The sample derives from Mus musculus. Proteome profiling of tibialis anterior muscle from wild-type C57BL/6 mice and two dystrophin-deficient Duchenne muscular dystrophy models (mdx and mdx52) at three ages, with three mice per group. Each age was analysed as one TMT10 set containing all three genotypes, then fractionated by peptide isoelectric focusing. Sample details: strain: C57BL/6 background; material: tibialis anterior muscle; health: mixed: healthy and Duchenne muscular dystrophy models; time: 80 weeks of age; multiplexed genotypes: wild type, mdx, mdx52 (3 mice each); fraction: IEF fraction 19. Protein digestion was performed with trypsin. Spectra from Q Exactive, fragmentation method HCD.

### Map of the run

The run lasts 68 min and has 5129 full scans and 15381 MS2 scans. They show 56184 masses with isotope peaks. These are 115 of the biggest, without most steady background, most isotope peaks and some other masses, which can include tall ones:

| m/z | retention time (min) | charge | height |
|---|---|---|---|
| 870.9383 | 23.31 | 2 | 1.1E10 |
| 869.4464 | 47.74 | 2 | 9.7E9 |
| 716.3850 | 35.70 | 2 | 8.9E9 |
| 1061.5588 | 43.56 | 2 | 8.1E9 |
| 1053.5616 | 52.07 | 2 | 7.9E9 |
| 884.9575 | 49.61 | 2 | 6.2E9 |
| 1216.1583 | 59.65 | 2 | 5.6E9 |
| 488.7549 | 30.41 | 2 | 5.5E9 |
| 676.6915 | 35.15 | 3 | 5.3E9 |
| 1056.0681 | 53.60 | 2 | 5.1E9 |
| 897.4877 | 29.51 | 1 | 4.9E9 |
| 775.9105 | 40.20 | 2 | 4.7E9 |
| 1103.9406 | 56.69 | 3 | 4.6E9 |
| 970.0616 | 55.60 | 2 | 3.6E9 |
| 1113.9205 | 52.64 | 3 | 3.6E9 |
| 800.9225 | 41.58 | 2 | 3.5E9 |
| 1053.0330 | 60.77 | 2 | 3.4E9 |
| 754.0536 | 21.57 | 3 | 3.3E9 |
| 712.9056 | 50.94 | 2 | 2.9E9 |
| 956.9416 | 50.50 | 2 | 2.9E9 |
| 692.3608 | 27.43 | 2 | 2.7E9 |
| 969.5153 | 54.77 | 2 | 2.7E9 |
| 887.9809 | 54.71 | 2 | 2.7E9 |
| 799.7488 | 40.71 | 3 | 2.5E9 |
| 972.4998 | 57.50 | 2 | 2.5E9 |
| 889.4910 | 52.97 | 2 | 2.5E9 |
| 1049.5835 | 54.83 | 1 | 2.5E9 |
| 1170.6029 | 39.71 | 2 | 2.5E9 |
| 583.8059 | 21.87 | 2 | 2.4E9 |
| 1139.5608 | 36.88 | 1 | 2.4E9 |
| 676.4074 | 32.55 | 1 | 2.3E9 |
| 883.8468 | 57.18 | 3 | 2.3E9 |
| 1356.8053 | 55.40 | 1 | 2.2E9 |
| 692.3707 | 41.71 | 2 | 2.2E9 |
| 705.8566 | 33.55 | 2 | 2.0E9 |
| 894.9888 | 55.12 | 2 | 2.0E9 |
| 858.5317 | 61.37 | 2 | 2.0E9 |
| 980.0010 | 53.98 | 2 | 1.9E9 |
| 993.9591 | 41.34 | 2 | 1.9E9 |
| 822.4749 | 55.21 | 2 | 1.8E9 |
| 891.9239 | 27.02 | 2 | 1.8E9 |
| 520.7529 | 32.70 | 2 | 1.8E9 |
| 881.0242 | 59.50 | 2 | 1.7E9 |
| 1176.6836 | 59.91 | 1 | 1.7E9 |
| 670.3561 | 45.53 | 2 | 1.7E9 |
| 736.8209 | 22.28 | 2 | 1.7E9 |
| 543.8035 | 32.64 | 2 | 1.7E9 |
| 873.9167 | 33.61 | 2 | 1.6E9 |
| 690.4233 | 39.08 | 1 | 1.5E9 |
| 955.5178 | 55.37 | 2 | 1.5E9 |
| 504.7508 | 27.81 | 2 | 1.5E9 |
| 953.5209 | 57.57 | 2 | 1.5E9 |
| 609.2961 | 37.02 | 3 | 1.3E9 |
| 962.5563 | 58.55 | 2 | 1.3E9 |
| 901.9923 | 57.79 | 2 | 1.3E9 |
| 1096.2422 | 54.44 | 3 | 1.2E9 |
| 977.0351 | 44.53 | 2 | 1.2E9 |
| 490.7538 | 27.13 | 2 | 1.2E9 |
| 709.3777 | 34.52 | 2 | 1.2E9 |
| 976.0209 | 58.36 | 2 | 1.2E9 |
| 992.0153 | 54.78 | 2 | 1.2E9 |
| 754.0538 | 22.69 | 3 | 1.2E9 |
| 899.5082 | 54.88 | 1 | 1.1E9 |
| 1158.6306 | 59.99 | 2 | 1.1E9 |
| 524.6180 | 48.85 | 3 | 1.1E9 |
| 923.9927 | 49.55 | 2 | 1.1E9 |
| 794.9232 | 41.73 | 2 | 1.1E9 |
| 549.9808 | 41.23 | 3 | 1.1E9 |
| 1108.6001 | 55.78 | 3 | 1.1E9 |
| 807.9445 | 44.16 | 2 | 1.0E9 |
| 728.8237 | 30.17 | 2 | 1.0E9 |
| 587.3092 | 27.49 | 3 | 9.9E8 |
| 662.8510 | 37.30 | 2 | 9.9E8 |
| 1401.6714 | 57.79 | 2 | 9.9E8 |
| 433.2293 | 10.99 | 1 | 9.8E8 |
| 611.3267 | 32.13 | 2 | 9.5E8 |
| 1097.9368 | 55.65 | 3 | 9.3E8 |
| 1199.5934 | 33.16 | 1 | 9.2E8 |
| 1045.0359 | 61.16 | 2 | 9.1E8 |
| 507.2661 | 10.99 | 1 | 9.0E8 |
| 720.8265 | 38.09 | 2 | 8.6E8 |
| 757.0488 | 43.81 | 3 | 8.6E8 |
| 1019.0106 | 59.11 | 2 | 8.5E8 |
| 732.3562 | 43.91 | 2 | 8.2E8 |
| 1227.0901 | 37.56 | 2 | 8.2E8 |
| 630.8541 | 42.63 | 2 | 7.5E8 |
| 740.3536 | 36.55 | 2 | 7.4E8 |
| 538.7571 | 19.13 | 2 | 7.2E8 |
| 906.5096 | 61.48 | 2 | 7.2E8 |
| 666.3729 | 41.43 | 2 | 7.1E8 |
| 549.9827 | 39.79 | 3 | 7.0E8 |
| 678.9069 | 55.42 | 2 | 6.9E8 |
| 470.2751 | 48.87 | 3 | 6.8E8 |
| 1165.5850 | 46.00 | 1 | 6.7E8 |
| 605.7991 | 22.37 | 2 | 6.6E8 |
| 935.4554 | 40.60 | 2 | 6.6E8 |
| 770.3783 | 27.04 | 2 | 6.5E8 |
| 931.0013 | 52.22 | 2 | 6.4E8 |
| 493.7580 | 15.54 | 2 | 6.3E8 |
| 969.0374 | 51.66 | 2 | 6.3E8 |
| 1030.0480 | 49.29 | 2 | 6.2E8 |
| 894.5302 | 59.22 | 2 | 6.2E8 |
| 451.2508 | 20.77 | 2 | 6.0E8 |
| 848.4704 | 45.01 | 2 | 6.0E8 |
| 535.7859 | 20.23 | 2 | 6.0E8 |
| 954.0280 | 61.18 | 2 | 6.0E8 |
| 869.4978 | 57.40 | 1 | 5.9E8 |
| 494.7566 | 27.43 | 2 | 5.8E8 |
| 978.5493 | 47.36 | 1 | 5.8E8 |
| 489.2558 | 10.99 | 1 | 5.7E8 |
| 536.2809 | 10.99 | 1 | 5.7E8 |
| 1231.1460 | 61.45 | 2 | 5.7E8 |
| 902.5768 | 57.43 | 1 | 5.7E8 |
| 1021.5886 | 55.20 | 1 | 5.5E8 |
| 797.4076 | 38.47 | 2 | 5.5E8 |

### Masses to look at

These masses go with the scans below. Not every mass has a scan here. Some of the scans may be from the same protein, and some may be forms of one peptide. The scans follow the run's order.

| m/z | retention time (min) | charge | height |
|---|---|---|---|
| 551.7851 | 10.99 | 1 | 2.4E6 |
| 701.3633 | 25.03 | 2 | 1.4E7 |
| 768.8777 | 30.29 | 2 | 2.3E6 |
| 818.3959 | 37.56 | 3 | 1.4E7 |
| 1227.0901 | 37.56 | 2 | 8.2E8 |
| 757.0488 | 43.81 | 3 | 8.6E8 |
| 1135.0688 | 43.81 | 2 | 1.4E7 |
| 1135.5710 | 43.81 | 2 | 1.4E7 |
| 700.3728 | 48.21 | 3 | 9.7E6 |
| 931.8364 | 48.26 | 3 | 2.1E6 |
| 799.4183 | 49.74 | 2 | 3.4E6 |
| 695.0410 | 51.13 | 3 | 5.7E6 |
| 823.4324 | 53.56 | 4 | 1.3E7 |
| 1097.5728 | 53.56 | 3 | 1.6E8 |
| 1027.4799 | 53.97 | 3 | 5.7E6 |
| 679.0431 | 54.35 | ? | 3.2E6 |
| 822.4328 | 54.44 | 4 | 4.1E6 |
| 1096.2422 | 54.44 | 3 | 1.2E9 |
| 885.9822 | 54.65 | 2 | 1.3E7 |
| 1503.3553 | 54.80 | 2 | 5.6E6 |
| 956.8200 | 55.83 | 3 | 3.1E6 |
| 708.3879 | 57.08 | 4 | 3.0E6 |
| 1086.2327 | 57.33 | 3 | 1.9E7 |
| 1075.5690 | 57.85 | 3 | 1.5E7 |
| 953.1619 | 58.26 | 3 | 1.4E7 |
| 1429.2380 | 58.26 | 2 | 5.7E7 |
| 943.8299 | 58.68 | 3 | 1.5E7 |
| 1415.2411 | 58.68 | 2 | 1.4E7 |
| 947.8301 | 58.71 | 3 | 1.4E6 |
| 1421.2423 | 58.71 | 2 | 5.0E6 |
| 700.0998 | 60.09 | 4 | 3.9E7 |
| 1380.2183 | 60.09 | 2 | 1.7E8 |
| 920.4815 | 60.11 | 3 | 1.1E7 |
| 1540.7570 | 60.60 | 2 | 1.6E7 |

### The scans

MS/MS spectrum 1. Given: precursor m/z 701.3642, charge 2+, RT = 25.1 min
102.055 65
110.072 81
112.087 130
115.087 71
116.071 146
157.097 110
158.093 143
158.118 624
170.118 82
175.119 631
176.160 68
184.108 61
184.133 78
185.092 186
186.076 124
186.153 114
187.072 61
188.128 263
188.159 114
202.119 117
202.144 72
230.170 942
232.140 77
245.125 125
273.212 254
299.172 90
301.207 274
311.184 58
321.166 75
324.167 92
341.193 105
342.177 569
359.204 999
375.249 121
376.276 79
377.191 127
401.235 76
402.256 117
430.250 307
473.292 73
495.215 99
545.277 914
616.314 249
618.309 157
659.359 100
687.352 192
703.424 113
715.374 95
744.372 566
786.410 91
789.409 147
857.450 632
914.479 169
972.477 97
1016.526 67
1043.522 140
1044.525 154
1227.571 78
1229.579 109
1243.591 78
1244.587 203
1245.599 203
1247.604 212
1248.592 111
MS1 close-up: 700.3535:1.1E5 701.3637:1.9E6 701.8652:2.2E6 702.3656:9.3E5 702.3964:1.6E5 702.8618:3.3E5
Hits:
* (tmt)-AEN(deam)AAGIGEPSR | 0.99
Peak assignments: 102.055 is Imm-E, 112.087 is Imm-R-NH3, 157.097 is internal-PS-CO, 158.093 is y1-NH3, 175.119 is y1, 185.092 is internal-PS, 187.072 is internal-N(deam)A, 230.170 is tag ion, 245.125 is y2-NH3, 273.212 is a1, 299.172 is internal-AGIG, 301.207 is b1, 321.166 is y6-NH3^2, 341.193 is y3-H2O, 342.177 is y3-NH3, 359.204 is y3, 402.256 is a2, 430.250 is b2, 545.277 is b3, 616.314 is b4, 659.359 is a5, 687.352 is b5, 715.374 is y7, 744.372 is b6, 786.410 is y8, 857.450 is b7, 914.479 is b8, 972.477 is y10, 1043.522 is b9, 1044.525 is b9 iso1

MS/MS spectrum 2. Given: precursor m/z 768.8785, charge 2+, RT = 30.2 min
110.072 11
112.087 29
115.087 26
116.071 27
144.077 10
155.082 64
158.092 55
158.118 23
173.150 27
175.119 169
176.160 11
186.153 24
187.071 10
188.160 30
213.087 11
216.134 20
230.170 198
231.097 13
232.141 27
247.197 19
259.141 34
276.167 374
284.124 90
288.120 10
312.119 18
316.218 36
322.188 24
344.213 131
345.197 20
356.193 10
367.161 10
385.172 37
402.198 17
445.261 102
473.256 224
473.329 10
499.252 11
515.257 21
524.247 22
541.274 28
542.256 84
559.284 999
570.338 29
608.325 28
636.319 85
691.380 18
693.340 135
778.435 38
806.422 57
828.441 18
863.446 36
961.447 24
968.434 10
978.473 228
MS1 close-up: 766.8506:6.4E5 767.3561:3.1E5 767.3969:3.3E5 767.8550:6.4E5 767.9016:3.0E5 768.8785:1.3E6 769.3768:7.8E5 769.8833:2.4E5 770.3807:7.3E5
Hits:
* (tmt)-NEYGIGDPGETR | 0.99
Peak assignments: 112.087 is Imm-R-NH3, 155.082 is internal-PG, 158.092 is y1-NH3, 175.119 is y1, 187.071 is internal-GE, 213.087 is internal-DP, 230.170 is tag ion, 231.097 is internal-ET, 259.141 is y2-NH3, 276.167 is y2, 284.124 is internal-PGE, 288.120 is internal-GET, 316.218 is a1, 344.213 is b1, 385.172 is internal-PGET, 445.261 is a2, 473.256 is b2, 541.274 is y5-H2O, 542.256 is y5-NH3, 559.284 is y5, 608.325 is a3, 636.319 is b3, 693.340 is b4, 778.435 is a5, 806.422 is b5, 863.446 is b6, 961.447 is b7-NH3, 978.473 is b7

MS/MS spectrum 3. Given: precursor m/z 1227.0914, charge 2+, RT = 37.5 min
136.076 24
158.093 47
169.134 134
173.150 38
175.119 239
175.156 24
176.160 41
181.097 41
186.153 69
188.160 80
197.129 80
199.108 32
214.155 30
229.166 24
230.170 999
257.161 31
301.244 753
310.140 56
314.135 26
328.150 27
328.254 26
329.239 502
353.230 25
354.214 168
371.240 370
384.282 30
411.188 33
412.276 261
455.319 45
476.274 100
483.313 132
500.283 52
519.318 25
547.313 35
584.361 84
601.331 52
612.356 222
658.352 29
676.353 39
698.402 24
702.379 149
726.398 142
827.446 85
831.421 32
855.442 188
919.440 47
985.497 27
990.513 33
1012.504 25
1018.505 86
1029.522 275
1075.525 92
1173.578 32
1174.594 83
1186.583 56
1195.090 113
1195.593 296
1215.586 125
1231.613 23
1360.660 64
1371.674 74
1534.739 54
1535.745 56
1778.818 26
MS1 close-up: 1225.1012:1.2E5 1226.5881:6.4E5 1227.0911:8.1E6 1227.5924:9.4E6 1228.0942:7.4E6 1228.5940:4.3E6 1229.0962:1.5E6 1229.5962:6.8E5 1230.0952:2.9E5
Hits:
* (tmt)-VM(ox)AENEYGVGEPTETTEPVR | 0.99
Peak assignments: 136.076 is Imm-Y, 158.093 is y1-NH3, 169.134 is internal-PV-CO, 175.119 is y1, 181.097 is internal-PT-H2O, 197.129 is internal-PV, 199.108 is internal-PT, 230.170 is tag ion, 257.161 is y2-NH3, 301.244 is a1, 310.140 is internal-EPT-H2O, 328.150 is internal-EPT, 329.239 is b1, 353.230 is y3-H2O, 354.214 is y3-NH3, 371.240 is y3, 412.276 is b2-CH4SO, 476.274 is b2, 483.313 is b3-CH4SO, 500.283 is y4, 519.318 is a3, 547.313 is b3, 601.331 is y5, 612.356 is b4-CH4SO, 676.353 is b4, 702.379 is y6, 726.398 is b5-CH4SO, 831.421 is y7, 855.442 is b6-CH4SO, 919.440 is b6, 1012.504 is y9-NH3, 1018.505 is b7-CH4SO, 1029.522 is y9, 1075.525 is b8-CH4SO, 1174.594 is b9-CH4SO, 1195.090 is p-CH4SO^2, 1195.593 is p-CH4SO^2 iso1, 1215.586 is y11, 1231.613 is b10-CH4SO, 1360.660 is b11-CH4SO, 1371.674 is y13, 1534.739 is y14, 1535.745 is y14 iso1

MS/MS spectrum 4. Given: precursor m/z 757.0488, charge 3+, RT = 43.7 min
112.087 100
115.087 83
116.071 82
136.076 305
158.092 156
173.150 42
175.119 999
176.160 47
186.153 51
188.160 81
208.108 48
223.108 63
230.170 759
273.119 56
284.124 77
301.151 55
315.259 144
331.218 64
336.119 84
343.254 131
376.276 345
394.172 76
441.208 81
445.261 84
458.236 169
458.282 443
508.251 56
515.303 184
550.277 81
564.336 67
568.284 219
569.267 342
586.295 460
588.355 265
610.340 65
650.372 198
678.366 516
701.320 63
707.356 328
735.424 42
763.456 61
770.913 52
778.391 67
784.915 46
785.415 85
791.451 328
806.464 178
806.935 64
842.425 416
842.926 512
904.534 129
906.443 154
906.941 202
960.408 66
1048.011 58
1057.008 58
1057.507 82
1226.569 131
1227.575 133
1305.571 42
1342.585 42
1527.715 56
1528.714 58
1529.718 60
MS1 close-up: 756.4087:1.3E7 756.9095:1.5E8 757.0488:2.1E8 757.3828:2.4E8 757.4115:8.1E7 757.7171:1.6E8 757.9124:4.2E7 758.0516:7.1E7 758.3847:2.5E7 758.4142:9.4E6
Hits:
* (tmt)-IDGYIISYREEDQPADR | 0.99
Peak assignments: 112.087 is Imm-R-NH3, 136.076 is Imm-Y, 158.092 is y1-NH3, 175.119 is y1, 230.170 is tag ion, 273.119 is y2-NH3, 284.124 is internal-PAD, 315.259 is a1, 336.119 is internal-DGY, 343.254 is b1, 441.208 is y4-NH3, 458.236 is y4, 458.282 is b2, 515.303 is b3, 568.284 is y5-H2O, 569.267 is y5-NH3, 586.295 is y5, 650.372 is a4, 678.366 is b4, 701.320 is y6, 763.456 is a5, 784.915 is b11^2, 785.415 is b11^2 iso1, 791.451 is b5, 842.425 is b12^2, 842.926 is b12^2 iso1, 904.534 is b6, 1048.011 is b16^2
Apparently also in the isolation window: (tmt)-TNFDAFPDK(tmt)/2 at m/z 756.91, with 376.276 is y1, 445.261 is b2, 588.355 is y3, 707.356 is b4, 735.424 is y4, 778.391 is b5, 806.464 is y5

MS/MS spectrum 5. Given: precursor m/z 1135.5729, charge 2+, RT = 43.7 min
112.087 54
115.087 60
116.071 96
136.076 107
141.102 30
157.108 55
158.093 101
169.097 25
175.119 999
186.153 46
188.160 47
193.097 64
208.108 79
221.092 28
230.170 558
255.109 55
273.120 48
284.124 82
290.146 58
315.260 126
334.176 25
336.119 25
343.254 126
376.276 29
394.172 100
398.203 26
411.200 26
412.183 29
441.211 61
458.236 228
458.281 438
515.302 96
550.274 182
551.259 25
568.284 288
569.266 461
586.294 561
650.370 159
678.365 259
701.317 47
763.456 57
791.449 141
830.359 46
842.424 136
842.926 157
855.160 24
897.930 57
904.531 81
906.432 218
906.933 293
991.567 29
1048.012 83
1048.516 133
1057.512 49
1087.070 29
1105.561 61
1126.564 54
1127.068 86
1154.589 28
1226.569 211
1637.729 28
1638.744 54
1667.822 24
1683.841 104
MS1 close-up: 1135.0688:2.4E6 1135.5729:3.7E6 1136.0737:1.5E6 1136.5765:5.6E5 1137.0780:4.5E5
Hits:
* (tmt)-IDGYIISYREEDQPADR picked at isotope +1 | 0.99
Peak assignments: 112.087 is Imm-R-NH3, 136.076 is Imm-Y, 141.102 is internal-PA-CO, 157.108 is y1-H2O, 158.093 is y1-NH3, 169.097 is internal-PA, 175.119 is y1, 193.097 is internal-GY-CO, 221.092 is internal-GY, 230.170 is tag ion, 273.120 is y2-NH3, 284.124 is internal-PAD, 290.146 is y2, 315.260 is a1, 334.176 is internal-GYI, 336.119 is internal-DGY, 343.254 is b1, 412.183 is internal-DQPA, 441.211 is y4-NH3, 458.236 is y4, 458.281 is b2, 515.302 is b3, 568.284 is y5-H2O, 569.266 is y5-NH3, 586.294 is y5, 650.370 is a4, 678.365 is b4, 701.317 is y6, 763.456 is a5, 791.449 is b5, 830.359 is y7, 842.424 is b12^2, 842.926 is b12^2 iso1, 904.531 is b6, 906.432 is y15^2, 906.933 is y15^2 iso1, 991.567 is b7, 1048.012 is b16^2, 1048.516 is b16^2 iso1, 1126.564 is p-NH3^2, 1127.068 is p-NH3^2 iso1, 1683.841 is b12

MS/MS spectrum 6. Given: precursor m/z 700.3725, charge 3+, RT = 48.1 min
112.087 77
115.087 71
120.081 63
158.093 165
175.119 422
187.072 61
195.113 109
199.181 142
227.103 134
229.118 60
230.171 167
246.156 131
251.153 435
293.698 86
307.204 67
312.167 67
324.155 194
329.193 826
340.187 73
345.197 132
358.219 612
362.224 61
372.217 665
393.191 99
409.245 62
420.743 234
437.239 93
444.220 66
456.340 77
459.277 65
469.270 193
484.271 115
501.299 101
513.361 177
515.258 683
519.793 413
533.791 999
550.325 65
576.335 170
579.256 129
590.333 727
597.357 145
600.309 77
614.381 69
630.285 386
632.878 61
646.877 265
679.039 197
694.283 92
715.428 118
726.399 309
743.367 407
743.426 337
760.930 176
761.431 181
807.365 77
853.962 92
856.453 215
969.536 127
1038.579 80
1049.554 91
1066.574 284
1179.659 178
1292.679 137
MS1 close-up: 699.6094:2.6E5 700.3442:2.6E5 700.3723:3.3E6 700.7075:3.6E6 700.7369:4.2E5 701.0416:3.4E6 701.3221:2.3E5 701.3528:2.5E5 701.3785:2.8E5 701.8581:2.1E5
Hits:
* (tmt)-DRLEPPELILDAN(deam)M(ox)AR | 0.98
Peak assignments: 112.087 is Imm-R-NH3, 158.093 is y1-NH3, 175.119 is y1, 187.072 is internal-DA, 195.113 is internal-PP, 227.103 is internal-EP, 229.118 is internal-LD, 230.171 is tag ion, 246.156 is y2, 251.153 is b2^2, 324.155 is internal-EPP, 329.193 is y3-CH4SO, 340.187 is internal-LEP, 345.197 is b1, 372.217 is b4^2, 393.191 is y3, 420.743 is b5^2, 437.239 is internal-LEPP, 444.220 is y4-CH4SO, 469.270 is b6^2, 484.271 is b2-NH3, 501.299 is b2, 515.258 is y5-CH4SO, 533.791 is b7^2, 550.325 is internal-PPELI, 579.256 is y5, 590.333 is b8^2, 597.357 is b3-NH3, 614.381 is b3, 630.285 is y6-CH4SO, 646.877 is b9^2, 679.039 is p-CH4SO^3, 694.283 is y6, 715.428 is a4, 726.399 is b4-NH3, 743.367 is y13^2, 743.426 is b4, 760.930 is b11^2, 761.431 is b11^2 iso1, 807.365 is y7, 853.962 is b13^2, 856.453 is y8-CH4SO, 969.536 is y9-CH4SO, 1038.579 is a7, 1049.554 is b7-NH3, 1066.574 is b7, 1179.659 is b8, 1292.679 is y12-CH4SO

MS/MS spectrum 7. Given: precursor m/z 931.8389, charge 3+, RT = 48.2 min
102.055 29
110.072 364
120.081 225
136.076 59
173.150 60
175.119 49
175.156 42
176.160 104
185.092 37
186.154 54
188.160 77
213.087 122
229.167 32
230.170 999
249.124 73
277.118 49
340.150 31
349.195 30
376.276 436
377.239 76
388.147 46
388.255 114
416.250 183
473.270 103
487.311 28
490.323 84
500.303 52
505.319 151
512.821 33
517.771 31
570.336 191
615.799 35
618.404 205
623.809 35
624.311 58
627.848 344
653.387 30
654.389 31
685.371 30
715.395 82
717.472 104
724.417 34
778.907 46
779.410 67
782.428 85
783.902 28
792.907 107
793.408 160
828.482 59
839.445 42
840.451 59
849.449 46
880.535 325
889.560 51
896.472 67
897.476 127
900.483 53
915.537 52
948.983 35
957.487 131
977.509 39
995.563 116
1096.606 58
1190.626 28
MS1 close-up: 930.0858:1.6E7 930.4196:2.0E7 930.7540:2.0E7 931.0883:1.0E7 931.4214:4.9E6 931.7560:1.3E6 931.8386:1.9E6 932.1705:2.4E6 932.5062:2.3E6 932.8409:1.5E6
Hits:
* (tmt)-WGPPK(tmt)DDGGSEITN(deam)YVLEK(tmt) | 0.99
Peak assignments: 102.055 is Imm-E, 136.076 is Imm-Y, 230.170 is tag ion, 376.276 is y1, 388.255 is a1, 416.250 is b1, 473.270 is b2, 487.311 is y2-H2O, 505.319 is y2, 512.821 is b5^2, 570.336 is b6^2, 618.404 is y3, 627.848 is b7^2, 685.371 is internal-PK(tmt)DD, 717.472 is y4, 782.428 is internal-PPK(tmt)DD, 783.902 is b11-H2O^2, 792.907 is b11^2, 793.408 is b11^2 iso1, 839.445 is internal-PPK(tmt)DDG, 840.451 is b12-H2O^2, 849.449 is b12^2, 880.535 is y5, 957.487 is b14^2, 995.563 is y6, 1096.606 is y7

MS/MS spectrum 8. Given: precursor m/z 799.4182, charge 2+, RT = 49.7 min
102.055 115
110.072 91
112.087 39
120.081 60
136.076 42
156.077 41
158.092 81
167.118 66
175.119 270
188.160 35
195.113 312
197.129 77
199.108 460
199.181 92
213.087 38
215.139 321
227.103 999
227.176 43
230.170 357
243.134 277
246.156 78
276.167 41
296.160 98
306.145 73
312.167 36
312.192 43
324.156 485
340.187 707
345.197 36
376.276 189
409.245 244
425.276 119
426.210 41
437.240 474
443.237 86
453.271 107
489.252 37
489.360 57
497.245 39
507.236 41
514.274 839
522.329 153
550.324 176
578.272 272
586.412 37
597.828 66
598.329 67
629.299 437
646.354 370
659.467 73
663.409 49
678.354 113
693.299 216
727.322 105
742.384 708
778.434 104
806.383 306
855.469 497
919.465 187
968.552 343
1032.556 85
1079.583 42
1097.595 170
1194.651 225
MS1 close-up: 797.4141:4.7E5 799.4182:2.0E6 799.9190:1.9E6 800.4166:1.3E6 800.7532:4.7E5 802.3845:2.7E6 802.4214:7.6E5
Hits:
* LEPPELILDANM(ox)AR | 0.99
Peak assignments: 102.055 is Imm-E, 112.087 is Imm-R-NH3, 158.092 is y1-NH3, 175.119 is y1, 215.139 is a2, 243.134 is b2, 246.156 is y2, 306.145 is internal-EPP-H2O, 312.192 is a3, 324.156 is internal-EPP, 340.187 is b3, 409.245 is a4, 437.240 is b4, 443.237 is y4-CH4SO, 453.271 is internal-PELI, 507.236 is y4, 514.274 is y5-CH4SO, 550.324 is internal-PPELI, 578.272 is y5, 629.299 is y6-CH4SO, 646.354 is y12-CH4SO^2, 663.409 is internal-PPELIL, 678.354 is y12^2, 693.299 is y6, 742.384 is y7-CH4SO, 806.383 is y7, 855.469 is y8-CH4SO, 919.465 is y8, 968.552 is y9-CH4SO, 1032.556 is y9, 1097.595 is y10-CH4SO, 1194.651 is y11-CH4SO

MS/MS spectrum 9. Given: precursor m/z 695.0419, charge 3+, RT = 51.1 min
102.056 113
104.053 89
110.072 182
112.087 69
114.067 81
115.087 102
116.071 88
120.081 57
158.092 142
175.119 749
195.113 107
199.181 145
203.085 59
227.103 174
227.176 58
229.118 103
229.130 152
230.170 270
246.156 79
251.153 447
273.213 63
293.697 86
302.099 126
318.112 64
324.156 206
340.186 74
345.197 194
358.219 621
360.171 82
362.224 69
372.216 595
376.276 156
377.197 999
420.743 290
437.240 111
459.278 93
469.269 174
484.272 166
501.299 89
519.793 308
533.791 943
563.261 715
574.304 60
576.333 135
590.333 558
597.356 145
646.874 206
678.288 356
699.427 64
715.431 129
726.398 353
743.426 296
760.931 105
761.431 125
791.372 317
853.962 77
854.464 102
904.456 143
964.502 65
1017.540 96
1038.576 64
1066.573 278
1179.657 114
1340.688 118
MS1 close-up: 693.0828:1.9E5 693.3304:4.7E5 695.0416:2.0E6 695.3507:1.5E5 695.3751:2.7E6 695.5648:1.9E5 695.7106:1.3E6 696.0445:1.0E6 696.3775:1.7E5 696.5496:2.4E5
Relative to scan 6, the neutral mass is about 15.99 Da lighter. Shared peaks include scan 6's b7^2, b8, b8^2, b9^2, b11^2, b13^2, y1 and y2. Shifted by that mass: that scan's y3 to 377.197, y5 to 563.261, y6 to 678.288, y7 to 791.372.
Hits:
* (tmt)-DRLEPPELILDAN(deam)MAR | 0.99
Peak assignments: 102.056 is Imm-E, 104.053 is Imm-M, 112.087 is Imm-R-NH3, 158.092 is y1-NH3, 175.119 is y1, 195.113 is internal-PP, 199.181 is internal-LI-CO, 203.085 is internal-MA, 227.103 is internal-EP, 227.176 is internal-LI, 229.118 is internal-LD, 229.130 is y2-NH3, 230.170 is tag ion, 246.156 is y2, 251.153 is b2^2, 302.099 is internal-DAN(deam), 318.112 is internal-AN(deam)M, 324.156 is internal-EPP, 340.186 is internal-LEP, 345.197 is b1, 360.171 is y3-NH3, 372.216 is b4^2, 377.197 is y3, 420.743 is b5^2, 437.240 is internal-LEPP, 469.269 is b6^2, 484.272 is b2-NH3, 501.299 is b2, 533.791 is b7^2, 563.261 is y5, 590.333 is b8^2, 597.356 is b3-NH3, 646.874 is b9^2, 678.288 is y6, 715.431 is a4, 726.398 is b4-NH3, 743.426 is b4, 760.931 is b11^2, 761.431 is b11^2 iso1, 791.372 is y7, 853.962 is b13^2, 854.464 is b13^2 iso1, 904.456 is y8, 1017.540 is y9, 1038.576 is a7, 1066.573 is b7, 1179.657 is b8, 1340.688 is y12

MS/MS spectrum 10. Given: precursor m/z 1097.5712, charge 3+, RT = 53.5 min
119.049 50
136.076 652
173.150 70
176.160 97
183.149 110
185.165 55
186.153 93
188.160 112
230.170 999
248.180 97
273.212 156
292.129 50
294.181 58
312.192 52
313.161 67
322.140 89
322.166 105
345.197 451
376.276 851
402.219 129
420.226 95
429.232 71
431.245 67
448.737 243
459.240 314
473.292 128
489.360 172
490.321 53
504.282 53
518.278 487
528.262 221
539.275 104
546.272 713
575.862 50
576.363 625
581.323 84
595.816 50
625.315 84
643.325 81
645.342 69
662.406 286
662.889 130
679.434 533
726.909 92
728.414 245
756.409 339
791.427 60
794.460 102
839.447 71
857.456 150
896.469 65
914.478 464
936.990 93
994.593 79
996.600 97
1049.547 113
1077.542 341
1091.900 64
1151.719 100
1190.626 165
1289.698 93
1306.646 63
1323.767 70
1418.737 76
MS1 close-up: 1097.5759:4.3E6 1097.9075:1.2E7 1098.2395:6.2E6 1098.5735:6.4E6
Hits:
* (tmt)-DGGSPITGYLVEYQEEGDK(tmt)DW(kyn)IK(tmt) | 0.90
Peak assignments: 136.076 is Imm-Y, 230.170 is tag ion, 292.129 is internal-YQ, 294.181 is internal-PIT-H2O, 312.192 is internal-PIT, 322.140 is internal-TGY, 345.197 is b1, 376.276 is y1, 402.219 is b2, 431.245 is a3, 459.240 is b3, 473.292 is internal-DK(tmt), 489.360 is y2, 518.278 is a4, 528.262 is b4-H2O, 546.272 is b4, 576.363 is y5^2, 625.315 is b5-H2O, 643.325 is b5, 645.342 is internal-GDK(tmt)D, 662.406 is y3-NH3, 679.434 is y3, 726.909 is y8^2, 728.414 is a6, 756.409 is b6, 791.427 is y9^2, 794.460 is y4, 839.447 is b7-H2O, 857.456 is b7, 896.469 is b8-H2O, 914.478 is b8, 936.990 is y11^2, 1049.547 is a9, 1077.542 is b9, 1091.900 is p-NH3^3, 1151.719 is y5, 1190.626 is b10, 1289.698 is b11, 1306.646 is b20^2, 1323.767 is y7, 1418.737 is b12

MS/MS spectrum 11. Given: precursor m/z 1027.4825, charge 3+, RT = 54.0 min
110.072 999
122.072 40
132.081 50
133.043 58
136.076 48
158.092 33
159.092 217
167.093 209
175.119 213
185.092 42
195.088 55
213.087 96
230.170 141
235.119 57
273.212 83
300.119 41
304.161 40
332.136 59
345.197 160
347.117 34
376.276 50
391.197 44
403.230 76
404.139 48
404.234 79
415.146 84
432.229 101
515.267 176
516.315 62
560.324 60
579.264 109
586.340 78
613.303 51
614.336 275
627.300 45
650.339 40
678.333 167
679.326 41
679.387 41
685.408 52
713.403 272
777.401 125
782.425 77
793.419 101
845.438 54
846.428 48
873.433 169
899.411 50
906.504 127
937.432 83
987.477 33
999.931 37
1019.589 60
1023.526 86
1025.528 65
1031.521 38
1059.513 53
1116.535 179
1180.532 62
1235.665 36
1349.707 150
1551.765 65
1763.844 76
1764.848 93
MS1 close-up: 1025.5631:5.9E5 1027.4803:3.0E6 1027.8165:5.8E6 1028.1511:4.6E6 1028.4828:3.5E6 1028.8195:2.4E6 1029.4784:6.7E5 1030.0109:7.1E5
Hits:
* (tmt)-DSM(ox)VVC(cam)WGHPDSDGGSEIINYIVER | 0.99
Peak assignments: 110.072 is Imm-H, 133.043 is Imm-C(cam), 136.076 is Imm-Y, 158.092 is y1-NH3, 159.092 is Imm-W, 167.093 is internal-GH-CO, 175.119 is y1, 185.092 is internal-PD-CO, 195.088 is internal-GH, 213.087 is internal-PD, 230.170 is tag ion, 235.119 is internal-HP, 300.119 is internal-PDS, 304.161 is y2, 345.197 is b1, 347.117 is internal-C(cam)W, 391.197 is internal-INY, 403.230 is y3, 404.139 is internal-C(cam)WG, 404.234 is a2, 415.146 is internal-PDSD, 432.229 is b2, 515.267 is b3-CH4SO, 516.315 is y4, 579.264 is b3, 614.336 is b4-CH4SO, 650.339 is a4, 678.333 is b4, 713.403 is b5-CH4SO, 777.401 is b5, 793.419 is y6, 873.433 is b6-CH4SO, 906.504 is y7, 937.432 is b6, 1019.589 is y8, 1059.513 is b7-CH4SO, 1116.535 is b8-CH4SO, 1180.532 is b8, 1235.665 is y10, 1349.707 is y12, 1551.765 is y14, 1763.844 is y16, 1764.848 is y16 iso1

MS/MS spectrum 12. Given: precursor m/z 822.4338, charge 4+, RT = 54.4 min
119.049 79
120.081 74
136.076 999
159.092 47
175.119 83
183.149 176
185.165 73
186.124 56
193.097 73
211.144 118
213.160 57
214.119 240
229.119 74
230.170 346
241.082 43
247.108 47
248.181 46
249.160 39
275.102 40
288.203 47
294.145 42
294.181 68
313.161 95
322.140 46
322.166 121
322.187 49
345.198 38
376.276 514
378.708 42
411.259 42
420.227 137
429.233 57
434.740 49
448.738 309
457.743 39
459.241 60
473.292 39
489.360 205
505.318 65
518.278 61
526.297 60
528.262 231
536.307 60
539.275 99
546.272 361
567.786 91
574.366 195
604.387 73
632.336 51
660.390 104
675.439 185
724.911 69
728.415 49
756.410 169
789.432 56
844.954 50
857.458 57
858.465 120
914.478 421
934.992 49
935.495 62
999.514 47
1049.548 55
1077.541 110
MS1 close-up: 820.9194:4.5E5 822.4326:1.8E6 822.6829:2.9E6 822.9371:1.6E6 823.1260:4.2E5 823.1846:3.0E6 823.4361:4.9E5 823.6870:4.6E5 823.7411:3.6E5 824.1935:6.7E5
Compared with scan 10, this peptide measures about 3.99 Da lighter. Recurring here: that scan's b3, b4, b6, b7, b8, b9, y1 and y2. Shifted by that mass, divided by the ion's charge: scan 10's y3 to 675.439, y5^2 to 574.366, y8^2 to 724.911, y9^2 to 789.432, y11^2 to 934.992.
Hits:
* (tmt)-DGGSPITGYLVEYQEEGDK(tmt)DWIK(tmt) | 0.99
Peak assignments: 136.076 is Imm-Y, 159.092 is Imm-W, 183.149 is internal-PI-CO, 185.165 is internal-LV-CO, 211.144 is internal-PI, 213.160 is internal-LV, 229.119 is internal-VE, 230.170 is tag ion, 322.140 is internal-TGY, 345.198 is b1, 376.276 is y1, 459.241 is b3, 473.292 is internal-DK(tmt), 489.360 is y2, 518.278 is a4, 528.262 is b4-H2O, 546.272 is b4, 574.366 is y5^2, 660.390 is y7^2, 675.439 is y3, 724.911 is y8^2, 728.415 is a6, 756.410 is b6, 789.432 is y9^2, 844.954 is y10-NH3^2, 857.458 is b7, 914.478 is b8, 934.992 is y11^2, 935.495 is y11^2 iso1, 999.514 is y12^2, 1049.548 is a9, 1077.541 is b9

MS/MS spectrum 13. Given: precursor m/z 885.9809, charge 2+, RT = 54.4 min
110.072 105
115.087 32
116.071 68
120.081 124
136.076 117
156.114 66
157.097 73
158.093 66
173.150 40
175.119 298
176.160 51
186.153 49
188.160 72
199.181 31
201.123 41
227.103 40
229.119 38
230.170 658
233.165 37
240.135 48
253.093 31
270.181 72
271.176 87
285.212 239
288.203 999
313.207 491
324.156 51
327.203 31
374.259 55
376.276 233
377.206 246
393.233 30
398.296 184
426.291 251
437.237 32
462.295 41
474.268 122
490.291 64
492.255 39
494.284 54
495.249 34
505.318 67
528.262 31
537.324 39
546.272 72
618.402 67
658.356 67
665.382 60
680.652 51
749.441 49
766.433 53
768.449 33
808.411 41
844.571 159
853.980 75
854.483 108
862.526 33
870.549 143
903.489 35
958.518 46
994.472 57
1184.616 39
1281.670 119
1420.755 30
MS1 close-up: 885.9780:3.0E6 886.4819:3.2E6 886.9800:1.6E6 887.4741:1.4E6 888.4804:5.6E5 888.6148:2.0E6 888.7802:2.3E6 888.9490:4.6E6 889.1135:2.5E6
Hits:
* (tmt)-M(ox)LPPEIE(me)LDADLR | 0.65
* (tmt)-M(ox)LPPEIELD(me)ADLR | 0.20
Peak assignments (best match): 158.093 is y1-NH3, 175.119 is y1, 230.170 is tag ion, 271.176 is y2-NH3, 288.203 is y2, 324.156 is internal-PPE, 377.206 is b1, 426.291 is b2-CH4SO, 437.237 is internal-LPPE, 462.295 is a2, 474.268 is y4, 490.291 is b2, 749.441 is b5-CH4SO, 853.980 is p-CH4SO^2, 854.483 is p-CH4SO^2 iso1, 862.526 is b6-CH4SO, 958.518 is y8, 1184.616 is y10, 1281.670 is y11

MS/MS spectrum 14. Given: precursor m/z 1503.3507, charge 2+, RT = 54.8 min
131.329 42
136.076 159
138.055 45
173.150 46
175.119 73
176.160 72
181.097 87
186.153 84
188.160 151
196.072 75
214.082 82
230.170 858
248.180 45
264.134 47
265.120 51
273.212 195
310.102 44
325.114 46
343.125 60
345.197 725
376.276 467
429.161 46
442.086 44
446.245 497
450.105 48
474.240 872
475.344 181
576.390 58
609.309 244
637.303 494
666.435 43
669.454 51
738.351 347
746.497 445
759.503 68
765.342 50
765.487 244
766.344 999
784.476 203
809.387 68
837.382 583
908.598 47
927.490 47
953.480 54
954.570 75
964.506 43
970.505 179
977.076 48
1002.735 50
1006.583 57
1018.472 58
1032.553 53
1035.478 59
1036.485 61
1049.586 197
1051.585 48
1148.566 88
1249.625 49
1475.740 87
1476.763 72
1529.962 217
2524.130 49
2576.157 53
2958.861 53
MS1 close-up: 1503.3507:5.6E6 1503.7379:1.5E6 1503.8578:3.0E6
Hits:
* (tmt)-DEYEAPTIVLDPTIK(tmt)DGLTVK(tmt) picked at isotope +1 | 0.90
Peak assignments: 136.076 is Imm-Y, 230.170 is tag ion, 345.197 is b1, 376.276 is y1, 446.245 is a2, 474.240 is b2, 475.344 is y2, 576.390 is y3, 609.309 is a3, 637.303 is b3, 669.454 is internal-PTIK(tmt), 738.351 is a4, 746.497 is y5, 765.487 is y10^2, 766.344 is b4, 784.476 is internal-PTIK(tmt)D, 809.387 is a5, 837.382 is b5, 1035.478 is b7, 1036.485 is b7 iso1, 1148.566 is b8, 1475.740 is b11, 1529.962 is y10

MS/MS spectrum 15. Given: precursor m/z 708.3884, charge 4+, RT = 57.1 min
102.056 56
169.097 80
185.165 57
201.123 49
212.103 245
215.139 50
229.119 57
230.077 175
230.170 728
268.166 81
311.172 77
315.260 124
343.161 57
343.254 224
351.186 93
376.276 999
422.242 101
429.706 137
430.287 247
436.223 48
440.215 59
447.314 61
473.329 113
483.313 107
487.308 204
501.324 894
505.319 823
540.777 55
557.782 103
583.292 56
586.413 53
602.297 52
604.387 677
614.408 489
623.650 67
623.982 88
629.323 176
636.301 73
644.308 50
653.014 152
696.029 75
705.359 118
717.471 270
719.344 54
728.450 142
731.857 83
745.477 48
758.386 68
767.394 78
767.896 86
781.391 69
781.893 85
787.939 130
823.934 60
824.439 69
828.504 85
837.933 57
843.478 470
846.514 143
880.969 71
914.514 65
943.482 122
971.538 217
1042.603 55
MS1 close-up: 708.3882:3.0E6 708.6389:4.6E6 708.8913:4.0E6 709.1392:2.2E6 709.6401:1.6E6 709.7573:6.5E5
Hits:
* (tmt)-ISAINDAGVGEPAVIPNVEIVEK(tmt) and a calcium ion in place of two protons (+37.947 Da), position not fixed by the fragments | 0.90
Peak assignments: 102.056 is Imm-E, 169.097 is internal-PA, 201.123 is internal-VE-CO, 212.103 is internal-PN, 229.119 is internal-VE, 230.077 is internal-ND, 230.170 is tag ion, 268.166 is internal-PAV, 311.172 is internal-PNV, 315.260 is a1, 343.161 is internal-IND, 343.254 is b1, 376.276 is y1, 430.287 is b2, 440.215 is internal-PNVE, 473.329 is a3, 483.313 is b3-H2O, 487.308 is y2-H2O, 501.324 is b3, 505.319 is y2, 586.413 is a4, 604.387 is y3, 614.408 is b4, 717.471 is y4, 728.450 is b5, 828.504 is y5-H2O, 843.478 is b6, 846.514 is y5, 880.969 is y14^2, 914.514 is b7, 971.538 is b8, 1042.603 is y7-NH3

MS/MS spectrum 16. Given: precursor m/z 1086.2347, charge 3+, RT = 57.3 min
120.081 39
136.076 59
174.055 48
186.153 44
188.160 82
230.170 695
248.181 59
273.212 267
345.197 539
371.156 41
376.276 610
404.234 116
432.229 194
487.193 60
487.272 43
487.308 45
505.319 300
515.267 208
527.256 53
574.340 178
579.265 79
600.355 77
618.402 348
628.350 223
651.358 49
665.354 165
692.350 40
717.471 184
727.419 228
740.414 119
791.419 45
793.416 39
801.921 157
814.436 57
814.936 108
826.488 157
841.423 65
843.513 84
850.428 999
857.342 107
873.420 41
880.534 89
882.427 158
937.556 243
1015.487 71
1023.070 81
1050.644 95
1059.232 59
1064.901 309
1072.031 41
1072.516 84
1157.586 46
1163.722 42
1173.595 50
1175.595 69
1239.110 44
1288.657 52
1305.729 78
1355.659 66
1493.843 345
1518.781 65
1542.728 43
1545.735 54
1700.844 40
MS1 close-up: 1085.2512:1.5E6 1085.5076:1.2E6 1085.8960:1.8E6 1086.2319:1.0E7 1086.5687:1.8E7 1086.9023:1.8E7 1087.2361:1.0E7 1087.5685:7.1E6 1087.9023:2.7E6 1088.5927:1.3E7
Hits:
* (tmt)-DSM(ox)IVVW(diox)ERPASDGGSEILGYVLEK(tmt) | 0.80
Peak assignments: 136.076 is Imm-Y, 230.170 is tag ion, 345.197 is b1, 371.156 is internal-PASD, 376.276 is y1, 404.234 is a2, 432.229 is b2, 487.308 is y2-H2O, 505.319 is y2, 515.267 is b3-CH4SO, 579.265 is b3, 618.402 is y3, 628.350 is b4-CH4SO, 692.350 is b4, 717.471 is y4, 727.419 is b5-CH4SO, 791.419 is b5, 826.488 is b6-CH4SO, 873.420 is b13-H2O^2, 880.534 is y5, 882.427 is b13^2, 937.556 is y6, 1050.644 is y7, 1064.901 is p-CH4SO^3, 1163.722 is y8, 1173.595 is b8-CH4SO, 1175.595 is y19-NH3^2, 1493.843 is y12

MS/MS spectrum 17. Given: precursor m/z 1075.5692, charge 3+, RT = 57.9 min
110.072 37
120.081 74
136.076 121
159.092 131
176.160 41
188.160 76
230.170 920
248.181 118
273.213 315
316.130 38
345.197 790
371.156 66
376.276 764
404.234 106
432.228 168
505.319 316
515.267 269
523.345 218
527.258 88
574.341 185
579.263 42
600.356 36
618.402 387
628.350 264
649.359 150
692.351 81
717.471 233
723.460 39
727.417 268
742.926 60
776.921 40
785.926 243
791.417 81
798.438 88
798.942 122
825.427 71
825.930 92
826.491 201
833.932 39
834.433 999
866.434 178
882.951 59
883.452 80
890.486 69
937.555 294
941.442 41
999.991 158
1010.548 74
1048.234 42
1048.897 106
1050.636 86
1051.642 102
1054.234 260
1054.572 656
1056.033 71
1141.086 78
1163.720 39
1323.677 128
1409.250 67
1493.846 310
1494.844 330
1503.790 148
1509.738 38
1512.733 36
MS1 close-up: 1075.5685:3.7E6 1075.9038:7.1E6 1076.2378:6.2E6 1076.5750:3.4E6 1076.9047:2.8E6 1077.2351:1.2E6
Hits:
* (tmt)-DSM(ox)IVVWERPASDGGSEILGYVLEK(tmt) | 0.99
Peak assignments: 136.076 is Imm-Y, 159.092 is Imm-W, 230.170 is tag ion, 345.197 is b1, 371.156 is internal-PASD, 376.276 is y1, 404.234 is a2, 432.228 is b2, 505.319 is y2, 515.267 is b3-CH4SO, 579.263 is b3, 618.402 is y3, 628.350 is b4-CH4SO, 692.351 is b4, 717.471 is y4, 727.417 is b5-CH4SO, 791.417 is b5, 826.491 is b6-CH4SO, 866.434 is b13^2, 890.486 is b6, 937.555 is y6, 1010.548 is y17^2, 1050.636 is y7, 1051.642 is y7 iso1, 1054.234 is p-CH4SO^3, 1054.572 is p-CH4SO^3 iso1, 1163.720 is y8, 1493.846 is y12, 1494.844 is y12 iso1

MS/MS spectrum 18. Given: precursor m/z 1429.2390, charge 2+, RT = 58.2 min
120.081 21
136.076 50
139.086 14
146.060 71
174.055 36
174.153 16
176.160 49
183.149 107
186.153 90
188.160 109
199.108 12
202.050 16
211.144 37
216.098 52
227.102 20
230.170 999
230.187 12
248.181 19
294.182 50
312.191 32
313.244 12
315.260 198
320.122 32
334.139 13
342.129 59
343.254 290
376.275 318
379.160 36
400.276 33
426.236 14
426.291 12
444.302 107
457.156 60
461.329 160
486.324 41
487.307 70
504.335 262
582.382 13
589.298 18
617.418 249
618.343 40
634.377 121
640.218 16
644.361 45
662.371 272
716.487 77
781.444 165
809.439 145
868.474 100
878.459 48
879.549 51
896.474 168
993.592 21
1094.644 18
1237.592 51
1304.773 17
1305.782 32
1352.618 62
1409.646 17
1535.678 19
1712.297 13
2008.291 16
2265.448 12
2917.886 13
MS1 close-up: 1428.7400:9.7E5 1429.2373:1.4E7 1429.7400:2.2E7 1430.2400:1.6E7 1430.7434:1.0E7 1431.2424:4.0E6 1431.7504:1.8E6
Hits:
* (tmt)-LTW(diox)FSPEDDGGSPITNYVIQK(tmt) | 0.90
Peak assignments: 120.081 is Imm-F, 136.076 is Imm-Y, 183.149 is internal-PI-CO, 199.108 is internal-PE-CO, 211.144 is internal-PI, 216.098 is internal-TN, 227.102 is internal-PE, 230.170 is tag ion, 294.182 is internal-PIT-H2O, 312.191 is internal-PIT, 315.260 is a1, 320.122 is internal-TW(diox), 342.129 is internal-PED, 343.254 is b1, 376.275 is y1, 379.160 is internal-TNY, 426.236 is internal-PITN, 426.291 is b2-H2O, 444.302 is b2, 457.156 is internal-PEDD, 486.324 is y2-H2O, 487.307 is y2-NH3, 504.335 is y2, 589.298 is internal-PITNY, 617.418 is y3, 634.377 is a3, 644.361 is b3-H2O, 662.371 is b3, 716.487 is y4, 781.444 is a4, 809.439 is b4, 868.474 is a5, 878.459 is b5-H2O, 879.549 is y5, 896.474 is b5, 993.592 is y6, 1094.644 is y7, 1237.592 is b8, 1304.773 is y9, 1352.618 is b9, 1409.646 is b10, 1535.678 is b12-H2O

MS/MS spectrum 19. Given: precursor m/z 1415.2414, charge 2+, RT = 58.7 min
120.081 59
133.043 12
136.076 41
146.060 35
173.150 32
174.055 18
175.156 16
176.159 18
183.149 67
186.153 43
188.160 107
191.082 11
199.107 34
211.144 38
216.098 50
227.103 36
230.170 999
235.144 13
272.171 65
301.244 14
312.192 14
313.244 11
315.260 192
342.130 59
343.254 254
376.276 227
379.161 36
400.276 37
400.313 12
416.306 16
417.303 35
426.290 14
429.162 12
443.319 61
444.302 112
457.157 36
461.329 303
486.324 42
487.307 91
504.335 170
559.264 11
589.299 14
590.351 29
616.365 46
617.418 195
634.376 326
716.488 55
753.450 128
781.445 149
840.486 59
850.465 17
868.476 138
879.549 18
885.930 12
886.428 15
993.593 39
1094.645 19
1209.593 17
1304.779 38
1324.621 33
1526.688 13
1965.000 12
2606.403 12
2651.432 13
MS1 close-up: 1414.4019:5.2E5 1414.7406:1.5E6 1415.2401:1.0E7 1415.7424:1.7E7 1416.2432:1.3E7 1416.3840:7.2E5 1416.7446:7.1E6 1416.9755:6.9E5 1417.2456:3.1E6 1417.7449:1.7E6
Compared with scan 18, this peptide measures about 28.00 Da lighter. Shared peaks include scan 18's y1, y2, y3, y4, y5, y6, y7 and y9. Moved by the same mass: scan 18's b3 to 634.376, b4 to 781.445, b5 to 868.476, b8 to 1209.593, b9 to 1324.621.
Hits:
* (tmt)-LTW(kyn)FSPEDDGGSPITNYVIQK(tmt) | 0.90
Peak assignments: 120.081 is Imm-F, 136.076 is Imm-Y, 183.149 is internal-PI-CO, 199.107 is internal-PE-CO, 211.144 is internal-PI, 216.098 is internal-TN, 227.103 is internal-PE, 230.170 is tag ion, 312.192 is internal-PIT, 315.260 is a1, 342.130 is internal-PED, 343.254 is b1, 376.276 is y1, 379.161 is internal-TNY, 416.306 is a2, 426.290 is b2-H2O, 429.162 is internal-SPED, 444.302 is b2, 457.157 is internal-PEDD, 486.324 is y2-H2O, 487.307 is y2-NH3, 504.335 is y2, 589.299 is internal-PITNY, 616.365 is b3-H2O, 617.418 is y3, 634.376 is b3, 716.488 is y4, 753.450 is a4, 781.445 is b4, 840.486 is a5, 850.465 is b5-H2O, 868.476 is b5, 879.549 is y5, 993.593 is y6, 1094.645 is y7, 1209.593 is b8, 1304.779 is y9, 1324.621 is b9

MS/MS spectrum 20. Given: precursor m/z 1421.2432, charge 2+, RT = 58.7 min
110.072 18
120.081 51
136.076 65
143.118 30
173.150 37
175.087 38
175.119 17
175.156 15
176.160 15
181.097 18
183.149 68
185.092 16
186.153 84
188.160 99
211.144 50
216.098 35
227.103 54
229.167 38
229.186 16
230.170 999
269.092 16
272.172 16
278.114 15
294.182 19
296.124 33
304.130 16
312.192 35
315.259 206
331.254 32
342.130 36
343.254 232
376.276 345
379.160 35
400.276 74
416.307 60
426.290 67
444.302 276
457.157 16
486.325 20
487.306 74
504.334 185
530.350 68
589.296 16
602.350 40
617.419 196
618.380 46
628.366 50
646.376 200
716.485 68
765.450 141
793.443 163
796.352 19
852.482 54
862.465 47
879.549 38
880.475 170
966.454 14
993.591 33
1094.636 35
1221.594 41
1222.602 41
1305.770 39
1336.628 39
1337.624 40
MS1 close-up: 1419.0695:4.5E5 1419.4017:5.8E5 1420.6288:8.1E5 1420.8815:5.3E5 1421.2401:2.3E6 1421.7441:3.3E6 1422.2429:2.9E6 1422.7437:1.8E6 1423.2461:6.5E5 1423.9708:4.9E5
Against scan 19, this peptide measures about 12.00 Da heavier. Shared peaks include that scan's b2, y1, y2, y3, y4, y5, y6 and y7. Shifted by that mass: that scan's b3 to 646.376, b4 to 793.443, b5 to 880.475, b8 to 1221.594, b9 to 1336.628.
Hits:
* (tmt)-LTW(ox)FSPEDDGGSPITNYVIQK(tmt) | 0.90
Peak assignments: 120.081 is Imm-F, 136.076 is Imm-Y, 183.149 is internal-PI-CO, 185.092 is internal-SP, 211.144 is internal-PI, 216.098 is internal-TN, 227.103 is internal-PE, 230.170 is tag ion, 278.114 is internal-NY, 294.182 is internal-PIT-H2O, 304.130 is internal-TW(ox), 312.192 is internal-PIT, 315.259 is a1, 342.130 is internal-PED, 343.254 is b1, 376.276 is y1, 379.160 is internal-TNY, 416.307 is a2, 426.290 is b2-H2O, 444.302 is b2, 457.157 is internal-PEDD, 486.325 is y2-H2O, 487.306 is y2-NH3, 504.334 is y2, 589.296 is internal-PITNY, 617.419 is y3, 618.380 is a3, 628.366 is b3-H2O, 646.376 is b3, 716.485 is y4, 765.450 is a4, 793.443 is b4, 852.482 is a5, 862.465 is b5-H2O, 879.549 is y5, 880.475 is b5, 993.591 is y6, 1094.636 is y7, 1221.594 is b8, 1222.602 is b8 iso1, 1336.628 is b9, 1337.624 is b9 iso1

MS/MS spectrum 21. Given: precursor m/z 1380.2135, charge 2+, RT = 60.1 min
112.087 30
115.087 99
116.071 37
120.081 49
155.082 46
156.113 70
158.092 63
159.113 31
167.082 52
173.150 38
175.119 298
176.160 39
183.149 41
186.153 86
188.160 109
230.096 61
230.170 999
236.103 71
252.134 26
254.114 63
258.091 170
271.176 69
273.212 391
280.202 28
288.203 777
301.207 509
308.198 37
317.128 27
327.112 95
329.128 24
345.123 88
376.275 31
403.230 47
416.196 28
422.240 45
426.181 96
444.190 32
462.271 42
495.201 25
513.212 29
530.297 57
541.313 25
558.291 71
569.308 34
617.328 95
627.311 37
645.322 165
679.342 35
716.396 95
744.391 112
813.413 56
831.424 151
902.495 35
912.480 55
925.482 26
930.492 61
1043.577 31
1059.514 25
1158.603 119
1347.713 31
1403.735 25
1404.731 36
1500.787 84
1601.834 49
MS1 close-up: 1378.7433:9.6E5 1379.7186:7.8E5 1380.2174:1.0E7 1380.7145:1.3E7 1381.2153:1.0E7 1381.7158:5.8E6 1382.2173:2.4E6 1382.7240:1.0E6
Hits:
* (tmt)-APC(cam)SVSVLDTPGPPINFVFEDIR | 0.99
Peak assignments: 112.087 is Imm-R-NH3, 120.081 is Imm-F, 155.082 is internal-PG, 158.092 is y1-NH3, 175.119 is y1, 230.096 is internal-PC(cam)-CO, 230.170 is tag ion, 252.134 is internal-PGP, 258.091 is internal-PC(cam), 271.176 is y2-NH3, 273.212 is a1, 288.203 is y2, 301.207 is b1, 308.198 is internal-PPI, 327.112 is internal-PC(cam)S-H2O, 345.123 is internal-PC(cam)S, 403.230 is y3, 422.240 is internal-PPIN, 444.190 is internal-PC(cam)SV, 462.271 is internal-PGPPI, 530.297 is a3, 558.291 is b3, 569.308 is internal-PPINF, 617.328 is a4, 627.311 is b4-H2O, 645.322 is b4, 679.342 is y5, 716.396 is a5, 744.391 is b5, 813.413 is b6-H2O, 831.424 is b6, 902.495 is a7, 912.480 is b7-H2O, 925.482 is y7, 930.492 is b7, 1043.577 is b8, 1158.603 is b9, 1403.735 is y12, 1404.731 is y12 iso1, 1500.787 is y13, 1601.834 is y14

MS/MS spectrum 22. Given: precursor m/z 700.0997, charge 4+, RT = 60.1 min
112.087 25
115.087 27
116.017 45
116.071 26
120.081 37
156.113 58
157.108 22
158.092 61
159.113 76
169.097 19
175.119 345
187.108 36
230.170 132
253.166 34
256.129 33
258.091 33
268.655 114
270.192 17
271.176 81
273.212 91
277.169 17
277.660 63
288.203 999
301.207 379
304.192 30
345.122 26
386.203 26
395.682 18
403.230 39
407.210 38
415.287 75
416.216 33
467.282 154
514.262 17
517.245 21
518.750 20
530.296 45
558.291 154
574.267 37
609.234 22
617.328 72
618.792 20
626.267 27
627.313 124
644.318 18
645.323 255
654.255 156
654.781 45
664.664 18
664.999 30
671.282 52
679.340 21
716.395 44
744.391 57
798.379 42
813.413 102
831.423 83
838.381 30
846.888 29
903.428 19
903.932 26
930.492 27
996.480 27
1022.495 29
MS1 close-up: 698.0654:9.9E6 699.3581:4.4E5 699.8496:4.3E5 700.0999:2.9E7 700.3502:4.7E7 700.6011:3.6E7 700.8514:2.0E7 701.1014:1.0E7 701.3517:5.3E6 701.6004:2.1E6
Hits:
* (tmt)-APC(cam)SVSVLDTPGPPINFVFEDIR plus a calcium ion in place of two protons (+37.947 Da), site not determined | 0.40
Peak assignments: 112.087 is Imm-R-NH3, 120.081 is Imm-F, 157.108 is y1-H2O, 158.092 is y1-NH3, 159.113 is internal-SV-CO, 169.097 is internal-SV-H2O, 175.119 is y1, 187.108 is internal-SV, 230.170 is tag ion, 256.129 is internal-TPG, 258.091 is internal-PC(cam), 270.192 is y2-H2O, 271.176 is y2-NH3, 273.212 is a1, 288.203 is y2, 301.207 is b1, 345.122 is internal-PC(cam)S, 386.203 is y3-NH3, 403.230 is y3, 530.296 is a3, 558.291 is b3, 617.328 is a4, 627.313 is b4-H2O, 645.323 is b4, 716.395 is a5, 744.391 is b5, 813.413 is b6-H2O, 831.423 is b6, 930.492 is b7

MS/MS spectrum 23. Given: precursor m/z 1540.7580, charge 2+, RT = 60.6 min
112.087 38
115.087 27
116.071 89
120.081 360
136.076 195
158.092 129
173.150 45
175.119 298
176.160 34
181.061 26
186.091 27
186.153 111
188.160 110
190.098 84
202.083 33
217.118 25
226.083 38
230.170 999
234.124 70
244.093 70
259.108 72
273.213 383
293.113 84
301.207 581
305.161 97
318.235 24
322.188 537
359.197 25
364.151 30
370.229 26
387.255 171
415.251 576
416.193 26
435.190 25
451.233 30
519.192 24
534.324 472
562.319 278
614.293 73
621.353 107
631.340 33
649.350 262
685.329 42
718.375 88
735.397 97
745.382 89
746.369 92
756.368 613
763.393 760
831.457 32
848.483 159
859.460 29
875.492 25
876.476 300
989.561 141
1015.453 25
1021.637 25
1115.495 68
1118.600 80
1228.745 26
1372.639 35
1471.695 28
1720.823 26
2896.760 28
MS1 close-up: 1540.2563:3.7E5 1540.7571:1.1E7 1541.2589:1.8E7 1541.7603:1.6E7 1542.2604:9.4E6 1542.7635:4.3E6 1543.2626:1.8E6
Hits:
* (tmt)-ANFSNILENEFTVSGLTE(me)DAAYEFR | 0.70
* (tmt)-ANFSNILENEFTVSGLTED(me)AAYEFR | 0.20
Peak assignments (best match): 112.087 is Imm-R-NH3, 120.081 is Imm-F, 136.076 is Imm-Y, 158.092 is y1-NH3, 175.119 is y1, 202.083 is internal-SN, 226.083 is internal-EN-H2O, 230.170 is tag ion, 244.093 is internal-EN, 273.213 is a1, 293.113 is internal-YE, 301.207 is b1, 305.161 is y2-NH3, 322.188 is y2, 364.151 is internal-AYE, 387.255 is a2, 415.251 is b2, 435.190 is internal-AAYE, 451.233 is y3, 534.324 is a3, 562.319 is b3, 614.293 is y4, 621.353 is a4, 631.340 is b4-H2O, 649.350 is b4, 685.329 is y5, 735.397 is a5, 745.382 is b5-H2O, 746.369 is b5-NH3, 756.368 is y6, 763.393 is b5, 848.483 is a6, 876.476 is b6, 989.561 is b7, 1115.495 is y9, 1118.600 is b8, 1372.639 is y12, 1471.695 is y13

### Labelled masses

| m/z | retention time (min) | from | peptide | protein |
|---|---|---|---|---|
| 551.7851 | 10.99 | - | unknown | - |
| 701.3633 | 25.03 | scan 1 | (tmt)-AEN(deam)AAGIGEPSR | Ttn |
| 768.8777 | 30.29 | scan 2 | (tmt)-NEYGIGDPGETR | Ttn |
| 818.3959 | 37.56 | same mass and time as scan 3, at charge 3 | (tmt)-VM(ox)AENEYGVGEPTETTEPVR | Ttn |
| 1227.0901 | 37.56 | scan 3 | (tmt)-VM(ox)AENEYGVGEPTETTEPVR | Ttn |
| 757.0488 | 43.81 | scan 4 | (tmt)-IDGYIISYREEDQPADR | Ttn |
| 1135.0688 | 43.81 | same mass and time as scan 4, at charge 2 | (tmt)-IDGYIISYREEDQPADR | Ttn |
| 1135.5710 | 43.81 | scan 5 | (tmt)-IDGYIISYREEDQPADR picked at isotope +1 | Ttn |
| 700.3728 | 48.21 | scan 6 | (tmt)-DRLEPPELILDAN(deam)M(ox)AR | Ttn |
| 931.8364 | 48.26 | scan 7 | (tmt)-WGPPK(tmt)DDGGSEITN(deam)YVLEK(tmt) | Ttn |
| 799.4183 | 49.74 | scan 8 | LEPPELILDANM(ox)AR | Ttn |
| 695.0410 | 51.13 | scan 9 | (tmt)-DRLEPPELILDAN(deam)MAR | Ttn |
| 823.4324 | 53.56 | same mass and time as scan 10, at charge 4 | (tmt)-DGGSPITGYLVEYQEEGDK(tmt)DW(kyn)IK(tmt) | Ttn |
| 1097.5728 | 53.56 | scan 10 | (tmt)-DGGSPITGYLVEYQEEGDK(tmt)DW(kyn)IK(tmt) | Ttn |
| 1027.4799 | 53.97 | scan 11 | (tmt)-DSM(ox)VVC(cam)WGHPDSDGGSEIINYIVER | Ttn |
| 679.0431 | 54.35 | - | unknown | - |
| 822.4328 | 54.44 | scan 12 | (tmt)-DGGSPITGYLVEYQEEGDK(tmt)DWIK(tmt) | Ttn |
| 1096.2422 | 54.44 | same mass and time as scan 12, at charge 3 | (tmt)-DGGSPITGYLVEYQEEGDK(tmt)DWIK(tmt) | Ttn |
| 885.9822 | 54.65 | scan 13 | (tmt)-M(ox)LPPEIE(me)LDADLR (site uncertain) | Ttn |
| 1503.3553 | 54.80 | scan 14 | (tmt)-DEYEAPTIVLDPTIK(tmt)DGLTVK(tmt) picked at isotope +1 | Ttn |
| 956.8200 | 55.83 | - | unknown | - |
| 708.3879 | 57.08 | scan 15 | (tmt)-ISAINDAGVGEPAVIPNVEIVEK(tmt) with a calcium ion in place of two protons (+37.947 Da); the site is not settled | Ttn |
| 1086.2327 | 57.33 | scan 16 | (tmt)-DSM(ox)IVVW(diox)ERPASDGGSEILGYVLEK(tmt) (uncertain) | Ttn, if the peptide is right |
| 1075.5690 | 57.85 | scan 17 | (tmt)-DSM(ox)IVVWERPASDGGSEILGYVLEK(tmt) | Ttn |
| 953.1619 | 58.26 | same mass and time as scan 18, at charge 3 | (tmt)-LTW(diox)FSPEDDGGSPITNYVIQK(tmt) | Ttn |
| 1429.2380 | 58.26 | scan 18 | (tmt)-LTW(diox)FSPEDDGGSPITNYVIQK(tmt) | Ttn |
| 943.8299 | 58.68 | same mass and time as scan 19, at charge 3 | (tmt)-LTW(kyn)FSPEDDGGSPITNYVIQK(tmt) | Ttn |
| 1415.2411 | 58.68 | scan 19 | (tmt)-LTW(kyn)FSPEDDGGSPITNYVIQK(tmt) | Ttn |
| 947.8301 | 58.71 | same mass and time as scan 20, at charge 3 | (tmt)-LTW(ox)FSPEDDGGSPITNYVIQK(tmt) | Ttn |
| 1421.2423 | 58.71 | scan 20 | (tmt)-LTW(ox)FSPEDDGGSPITNYVIQK(tmt) | Ttn |
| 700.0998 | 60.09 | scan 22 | (tmt)-APC(cam)SVSVLDTPGPPINFVFEDIR with a calcium ion in place of two protons (+37.947 Da) (unlocalised) (only a guess) | Ttn, if the peptide is right |
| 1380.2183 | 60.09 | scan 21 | (tmt)-APC(cam)SVSVLDTPGPPINFVFEDIR | Ttn |
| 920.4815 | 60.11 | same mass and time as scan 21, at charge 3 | (tmt)-APC(cam)SVSVLDTPGPPINFVFEDIR | Ttn |
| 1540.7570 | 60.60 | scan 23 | (tmt)-ANFSNILENEFTVSGLTE(me)DAAYEFR (site uncertain) | Ttn |

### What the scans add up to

- Scans 1, 2, 3, 4, 5, 6, 7, 8, 9, 10, 11, 12, 13, 14, 15, 17, 18, 19, 20, 21 and 23: 16 peptides of Titin (Ttn, A2ASS6). These scans cover residues 16445-16456, 16581-16603, 18424-18444, 19000-19015, 19225-19247, 20619-20635, 21653-21664, 21886-21904, 22160-22180, 22537-22559, 22730-22749, 23195-23219, 23458-23482, 23644-23656 and 24540-24564 of its 35213 residues. Scans 16 and 22 may belong here too.